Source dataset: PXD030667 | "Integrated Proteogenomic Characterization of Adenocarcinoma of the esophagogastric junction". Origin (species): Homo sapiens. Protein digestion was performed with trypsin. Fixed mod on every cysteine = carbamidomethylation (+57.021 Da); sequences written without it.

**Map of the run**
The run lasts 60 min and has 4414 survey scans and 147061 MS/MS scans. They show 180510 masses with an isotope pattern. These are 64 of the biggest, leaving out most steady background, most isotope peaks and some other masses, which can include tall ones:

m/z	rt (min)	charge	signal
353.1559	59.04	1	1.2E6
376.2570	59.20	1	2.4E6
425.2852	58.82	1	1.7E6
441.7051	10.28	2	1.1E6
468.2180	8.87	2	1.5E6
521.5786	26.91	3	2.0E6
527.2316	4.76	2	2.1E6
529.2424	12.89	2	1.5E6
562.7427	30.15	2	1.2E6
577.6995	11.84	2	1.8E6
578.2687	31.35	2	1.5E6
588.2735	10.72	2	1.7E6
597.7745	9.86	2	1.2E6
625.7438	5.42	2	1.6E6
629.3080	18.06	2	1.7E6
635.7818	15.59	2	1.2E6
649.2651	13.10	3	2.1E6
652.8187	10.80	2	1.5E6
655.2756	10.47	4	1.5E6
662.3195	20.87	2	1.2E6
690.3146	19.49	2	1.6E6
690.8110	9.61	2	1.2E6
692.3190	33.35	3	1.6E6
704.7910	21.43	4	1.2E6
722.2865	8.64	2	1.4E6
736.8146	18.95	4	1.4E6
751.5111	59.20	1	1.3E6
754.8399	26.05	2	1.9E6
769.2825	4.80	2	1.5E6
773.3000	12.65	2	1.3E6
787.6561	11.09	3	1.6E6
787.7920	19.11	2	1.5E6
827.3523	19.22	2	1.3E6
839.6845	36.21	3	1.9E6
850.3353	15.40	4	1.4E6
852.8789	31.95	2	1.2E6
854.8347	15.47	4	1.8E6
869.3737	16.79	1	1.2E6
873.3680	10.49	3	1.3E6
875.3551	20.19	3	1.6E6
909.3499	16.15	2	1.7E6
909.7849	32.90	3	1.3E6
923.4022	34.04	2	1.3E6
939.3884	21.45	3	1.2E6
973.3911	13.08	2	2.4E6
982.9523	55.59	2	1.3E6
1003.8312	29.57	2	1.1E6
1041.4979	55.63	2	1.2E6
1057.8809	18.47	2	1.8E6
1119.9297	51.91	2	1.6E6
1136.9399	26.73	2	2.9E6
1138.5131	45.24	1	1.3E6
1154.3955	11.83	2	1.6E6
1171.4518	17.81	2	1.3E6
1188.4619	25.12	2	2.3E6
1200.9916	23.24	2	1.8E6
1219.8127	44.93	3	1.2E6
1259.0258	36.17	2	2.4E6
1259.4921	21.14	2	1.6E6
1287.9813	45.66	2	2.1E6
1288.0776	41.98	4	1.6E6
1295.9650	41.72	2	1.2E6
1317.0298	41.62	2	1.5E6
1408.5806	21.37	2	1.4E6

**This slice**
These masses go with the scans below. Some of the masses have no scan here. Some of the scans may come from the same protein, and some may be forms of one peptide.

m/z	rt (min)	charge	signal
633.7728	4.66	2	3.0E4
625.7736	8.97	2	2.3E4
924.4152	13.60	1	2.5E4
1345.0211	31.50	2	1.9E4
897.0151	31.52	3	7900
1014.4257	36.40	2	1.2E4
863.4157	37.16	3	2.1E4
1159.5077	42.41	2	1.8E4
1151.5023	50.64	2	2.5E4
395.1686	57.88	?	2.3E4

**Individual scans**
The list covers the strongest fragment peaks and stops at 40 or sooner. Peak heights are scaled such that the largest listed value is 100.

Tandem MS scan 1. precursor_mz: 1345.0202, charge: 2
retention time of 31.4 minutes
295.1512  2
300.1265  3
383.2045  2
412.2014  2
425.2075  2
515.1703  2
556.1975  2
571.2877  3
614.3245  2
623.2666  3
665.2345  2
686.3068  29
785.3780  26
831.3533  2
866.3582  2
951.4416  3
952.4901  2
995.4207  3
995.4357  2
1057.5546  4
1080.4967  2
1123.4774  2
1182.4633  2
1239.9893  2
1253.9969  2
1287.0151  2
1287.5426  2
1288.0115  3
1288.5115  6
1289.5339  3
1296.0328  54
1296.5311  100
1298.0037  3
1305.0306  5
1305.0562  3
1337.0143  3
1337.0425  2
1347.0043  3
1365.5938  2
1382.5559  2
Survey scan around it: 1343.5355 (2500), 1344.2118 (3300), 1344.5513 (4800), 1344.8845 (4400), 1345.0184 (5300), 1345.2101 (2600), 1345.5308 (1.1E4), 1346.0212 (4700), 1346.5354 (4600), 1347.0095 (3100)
Match: IDRGEDVPS(+79.97)EEEEEEENGFEDR (90%)
Ion assignments: 623.2666 [y5], 866.3582 [y7], 995.4207 [y8], 1382.5559 [y11], 571.2877 [b5], 686.3068 [b6], 785.3780 [b7], 425.2075 [b4-NH3], 951.4416 [b9-H3PO4], 1080.4967 [b10-H3PO4], 1296.0328 [precursor-H3PO4^2], 1296.5311 [precursor-H3PO4^2 M+1]

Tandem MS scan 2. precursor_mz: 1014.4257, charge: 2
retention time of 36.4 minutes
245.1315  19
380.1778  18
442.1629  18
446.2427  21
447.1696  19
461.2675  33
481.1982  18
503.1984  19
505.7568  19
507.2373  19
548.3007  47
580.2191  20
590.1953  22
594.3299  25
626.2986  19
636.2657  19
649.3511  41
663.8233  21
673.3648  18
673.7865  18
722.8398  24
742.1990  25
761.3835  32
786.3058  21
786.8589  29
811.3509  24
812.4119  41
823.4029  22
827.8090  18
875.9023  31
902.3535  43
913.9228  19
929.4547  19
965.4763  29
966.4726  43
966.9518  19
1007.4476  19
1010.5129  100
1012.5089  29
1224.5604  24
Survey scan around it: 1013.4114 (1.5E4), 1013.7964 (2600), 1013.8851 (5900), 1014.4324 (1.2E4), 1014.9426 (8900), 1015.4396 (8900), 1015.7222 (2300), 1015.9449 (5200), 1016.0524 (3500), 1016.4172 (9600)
Match: YLQDDTS(+79.97)DPTYTSSLGGK (45%); else YLQDDT(+79.97)SDPTYTSSLGGK (40%)
Positional isomers that this scan does not fully resolve.
Ion assignments (top candidate): 461.2675 [y5], 548.3007 [y6], 649.3511 [y7], 812.4119 [y8], 1010.5129 [y10], 505.7568 [y10^2]

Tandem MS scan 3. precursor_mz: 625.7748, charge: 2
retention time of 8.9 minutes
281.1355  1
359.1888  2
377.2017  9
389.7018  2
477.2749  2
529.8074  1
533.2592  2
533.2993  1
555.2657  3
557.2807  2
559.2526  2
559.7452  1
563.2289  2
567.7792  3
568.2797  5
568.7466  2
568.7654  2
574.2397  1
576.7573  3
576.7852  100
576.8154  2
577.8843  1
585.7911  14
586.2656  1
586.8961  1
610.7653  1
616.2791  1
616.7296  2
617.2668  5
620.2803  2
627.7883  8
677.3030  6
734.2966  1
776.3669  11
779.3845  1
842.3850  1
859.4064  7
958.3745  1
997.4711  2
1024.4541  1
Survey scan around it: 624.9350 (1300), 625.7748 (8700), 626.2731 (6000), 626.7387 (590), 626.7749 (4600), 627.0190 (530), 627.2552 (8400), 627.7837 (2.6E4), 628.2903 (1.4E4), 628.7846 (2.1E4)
Match: RHT(+79.97)VGGGEMAR (99%)
Ion assignments: 377.2017 [y3], 620.2803 [y6], 677.3030 [y7], 776.3669 [y8], 574.2397 [b4], 859.4064 [y9-H3PO4], 533.2993 [b5-H3PO4], 576.7852 [precursor-H3PO4^2], 617.2668 [precursor-NH3^2]

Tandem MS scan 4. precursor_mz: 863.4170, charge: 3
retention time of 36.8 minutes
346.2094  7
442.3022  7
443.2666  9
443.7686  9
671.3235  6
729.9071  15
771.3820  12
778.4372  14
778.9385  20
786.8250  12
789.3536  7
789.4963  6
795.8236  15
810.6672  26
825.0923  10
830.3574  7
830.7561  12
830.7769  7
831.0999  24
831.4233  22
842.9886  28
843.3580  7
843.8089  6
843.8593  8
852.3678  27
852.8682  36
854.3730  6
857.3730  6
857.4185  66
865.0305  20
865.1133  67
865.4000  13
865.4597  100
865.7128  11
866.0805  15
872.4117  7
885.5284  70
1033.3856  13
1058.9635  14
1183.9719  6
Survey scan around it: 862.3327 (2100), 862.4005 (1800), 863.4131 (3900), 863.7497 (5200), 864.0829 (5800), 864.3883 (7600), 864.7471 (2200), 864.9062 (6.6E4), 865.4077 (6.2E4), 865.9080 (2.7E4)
Match: ELS(+79.97)HEDLEPPPEHIPPPPRPPK (60%)
Ion assignments: 346.2094 [y6^2], 885.5284 [y8], 443.2666 [y8^2], 729.9071 [y13^2], 778.4372 [y14^2], 1033.3856 [b8], 795.8236 [b13^2], 852.3678 [b14^2], 786.8250 [b13-H2O^2], 843.3580 [b14-H2O^2], 830.7561 [precursor-H3PO4^3], 857.4185 [precursor-H2O^3], 443.7686 [y8^2 M+1], 778.9385 [y14^2 M+1], 843.8593 [b14-H2O^2 M+1], 852.8682 [b14^2 M+1]

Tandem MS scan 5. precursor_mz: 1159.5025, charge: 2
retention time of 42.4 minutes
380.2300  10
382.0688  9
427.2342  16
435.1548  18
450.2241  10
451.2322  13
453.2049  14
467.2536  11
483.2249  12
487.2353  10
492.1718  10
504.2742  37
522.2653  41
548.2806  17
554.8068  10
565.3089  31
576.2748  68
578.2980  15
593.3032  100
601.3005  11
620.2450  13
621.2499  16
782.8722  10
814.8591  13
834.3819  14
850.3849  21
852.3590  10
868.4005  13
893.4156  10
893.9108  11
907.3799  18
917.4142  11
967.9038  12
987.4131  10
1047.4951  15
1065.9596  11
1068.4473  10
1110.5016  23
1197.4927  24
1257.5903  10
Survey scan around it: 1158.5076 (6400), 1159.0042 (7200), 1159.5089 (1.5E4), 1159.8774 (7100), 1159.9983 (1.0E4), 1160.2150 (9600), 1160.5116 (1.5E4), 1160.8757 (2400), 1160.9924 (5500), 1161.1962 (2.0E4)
Match: GS(+79.97)PLNAAPYGIESM(+15.99)SQDTEVR (90%)
Ion assignments: 504.2742 [y4], 834.3819 [y7], 1068.4473 [y9], 1197.4927 [y10], 1047.4951 [y19^2], 435.1548 [b4], 620.2450 [b6], 601.3005 [y5-H2O], 451.2322 [b5-H3PO4], 522.2653 [b6-H3PO4], 593.3032 [b7-H3PO4], 1110.5016 [precursor-H3PO4^2], 467.2536 [int(PLNAA)]

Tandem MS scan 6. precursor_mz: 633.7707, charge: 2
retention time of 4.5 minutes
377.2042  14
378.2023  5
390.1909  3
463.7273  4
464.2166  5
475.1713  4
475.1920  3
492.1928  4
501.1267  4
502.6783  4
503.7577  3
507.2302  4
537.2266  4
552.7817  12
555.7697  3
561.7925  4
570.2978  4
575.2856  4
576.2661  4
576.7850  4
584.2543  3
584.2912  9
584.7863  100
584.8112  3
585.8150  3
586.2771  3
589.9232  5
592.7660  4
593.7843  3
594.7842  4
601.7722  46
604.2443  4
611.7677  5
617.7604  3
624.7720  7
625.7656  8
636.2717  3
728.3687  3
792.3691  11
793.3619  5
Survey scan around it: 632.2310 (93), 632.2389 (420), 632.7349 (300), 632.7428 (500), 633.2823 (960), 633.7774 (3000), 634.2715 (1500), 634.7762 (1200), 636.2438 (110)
Match: RHT(+79.97)VGGGEM(+15.99)AR (60%)
Ion assignments: 636.2717 [y6], 792.3691 [y8], 728.3687 [y8-CH4SO], 377.2042 [b3-H3PO4], 502.6783 [b9-NH3^2], 584.7863 [precursor-H3PO4^2], 601.7722 [precursor-CH4SO^2], 624.7720 [precursor-H2O^2], 475.1713 [int(HT(+79.97)VG)]

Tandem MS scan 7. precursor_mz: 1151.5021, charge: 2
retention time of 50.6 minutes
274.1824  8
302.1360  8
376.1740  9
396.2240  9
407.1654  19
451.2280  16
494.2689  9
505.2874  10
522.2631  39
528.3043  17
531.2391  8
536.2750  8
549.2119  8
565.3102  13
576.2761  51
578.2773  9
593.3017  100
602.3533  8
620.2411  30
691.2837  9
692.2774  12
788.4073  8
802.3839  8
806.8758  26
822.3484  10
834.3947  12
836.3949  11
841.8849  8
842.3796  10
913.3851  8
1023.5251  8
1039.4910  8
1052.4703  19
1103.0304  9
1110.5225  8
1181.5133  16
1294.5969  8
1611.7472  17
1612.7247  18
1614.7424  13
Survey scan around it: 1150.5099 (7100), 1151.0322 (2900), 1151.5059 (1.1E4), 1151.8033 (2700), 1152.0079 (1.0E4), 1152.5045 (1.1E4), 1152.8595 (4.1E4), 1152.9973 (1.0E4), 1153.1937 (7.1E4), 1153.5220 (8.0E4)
Relative to scan 5, this peptide measures about 16.00 Da lighter. Recurring here: that scan's b6 and y7. Shifted by that mass, divided by the ion's charge: scan 5's y9 to 1052.4703, y10 to 1181.5133, y19^2 to 1039.4910.
Match: GS(+79.97)PLNAAPYGIESMSQDTEVR (90%)
Ion assignments: 274.1824 [y2], 834.3947 [y7], 1052.4703 [y9], 1181.5133 [y10], 1294.5969 [y11], 1611.7472 [y14], 841.8849 [y15^2], 1039.4910 [y19^2], 549.2119 [b5], 620.2411 [b6], 691.2837 [b7], 451.2280 [b5-H3PO4], 522.2631 [b6-H3PO4], 593.3017 [b7-H3PO4], 1023.5251 [b11-H3PO4], 396.2240 [int(PLNA)], 842.3796 [y15^2 M+1]

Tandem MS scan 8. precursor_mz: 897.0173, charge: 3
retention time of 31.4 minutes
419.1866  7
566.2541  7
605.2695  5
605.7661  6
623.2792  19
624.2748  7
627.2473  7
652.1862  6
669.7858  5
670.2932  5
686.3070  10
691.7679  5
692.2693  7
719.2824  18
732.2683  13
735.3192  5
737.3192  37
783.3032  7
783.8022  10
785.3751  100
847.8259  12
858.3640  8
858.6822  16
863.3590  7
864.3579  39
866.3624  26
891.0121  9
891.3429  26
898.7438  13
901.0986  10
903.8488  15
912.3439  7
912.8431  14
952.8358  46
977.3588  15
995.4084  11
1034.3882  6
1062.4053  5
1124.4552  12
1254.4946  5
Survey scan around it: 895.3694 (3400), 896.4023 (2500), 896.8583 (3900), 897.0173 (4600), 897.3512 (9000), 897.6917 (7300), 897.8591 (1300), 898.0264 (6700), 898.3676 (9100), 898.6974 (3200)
Same neutral mass as scan 1, in a different charge state and at about the same time. Shared peaks include that scan's b6, b7, y5, y7 and y8.
Match: IDRGEDVPS(+79.97)EEEEEEENGFEDR (99%)
Ion assignments: 419.1866 [y3], 566.2541 [y4], 623.2792 [y5], 737.3192 [y6], 866.3624 [y7], 995.4084 [y8], 1124.4552 [y9], 627.2473 [y10^2], 691.7679 [y11^2], 952.8358 [y15^2], 686.3070 [b6], 785.3751 [b7], 783.3032 [b13^2], 847.8259 [b14^2], 912.3439 [b15^2], 1062.4053 [b18^2], 605.2695 [y5-H2O], 669.7858 [b12-H3PO4^2], 863.3590 [b15-H3PO4^2], 864.3579 [precursor-H3PO4^3], 891.0121 [precursor-H2O^3], 891.3429 [precursor-NH3^3], 652.1862 [int(PS(+79.97)EEE)], 670.2932 [b12-H3PO4^2 M+1], 692.2693 [y11^2 M+1], 783.8022 [b13^2 M+1], 912.8431 [b15^2 M+1]

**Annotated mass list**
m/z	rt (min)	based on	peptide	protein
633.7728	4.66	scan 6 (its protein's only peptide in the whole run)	RHT(+79.97)VGGGEM(+15.99)AR (uncertain)	PRR14, if the peptide is right (rests on one peptide)
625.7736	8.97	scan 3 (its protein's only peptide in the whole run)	RHT(+79.97)VGGGEMAR	PRR14 (rests on one peptide)
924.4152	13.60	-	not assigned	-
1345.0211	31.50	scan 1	IDRGEDVPS(+79.97)EEEEEEENGFEDR	NOB1
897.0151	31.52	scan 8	IDRGEDVPS(+79.97)EEEEEEENGFEDR	NOB1
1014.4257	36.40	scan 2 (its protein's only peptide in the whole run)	YLQDDTS(+79.97)DPTYTSSLGGK (site uncertain)	EPHB1 (rests on one peptide)
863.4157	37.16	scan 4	ELS(+79.97)HEDLEPPPEHIPPPPRPPK (uncertain)	PTPN1, if the peptide is right
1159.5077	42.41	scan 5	GS(+79.97)PLNAAPYGIESM(+15.99)SQDTEVR	PTPN1
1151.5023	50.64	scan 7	GS(+79.97)PLNAAPYGIESMSQDTEVR	PTPN1
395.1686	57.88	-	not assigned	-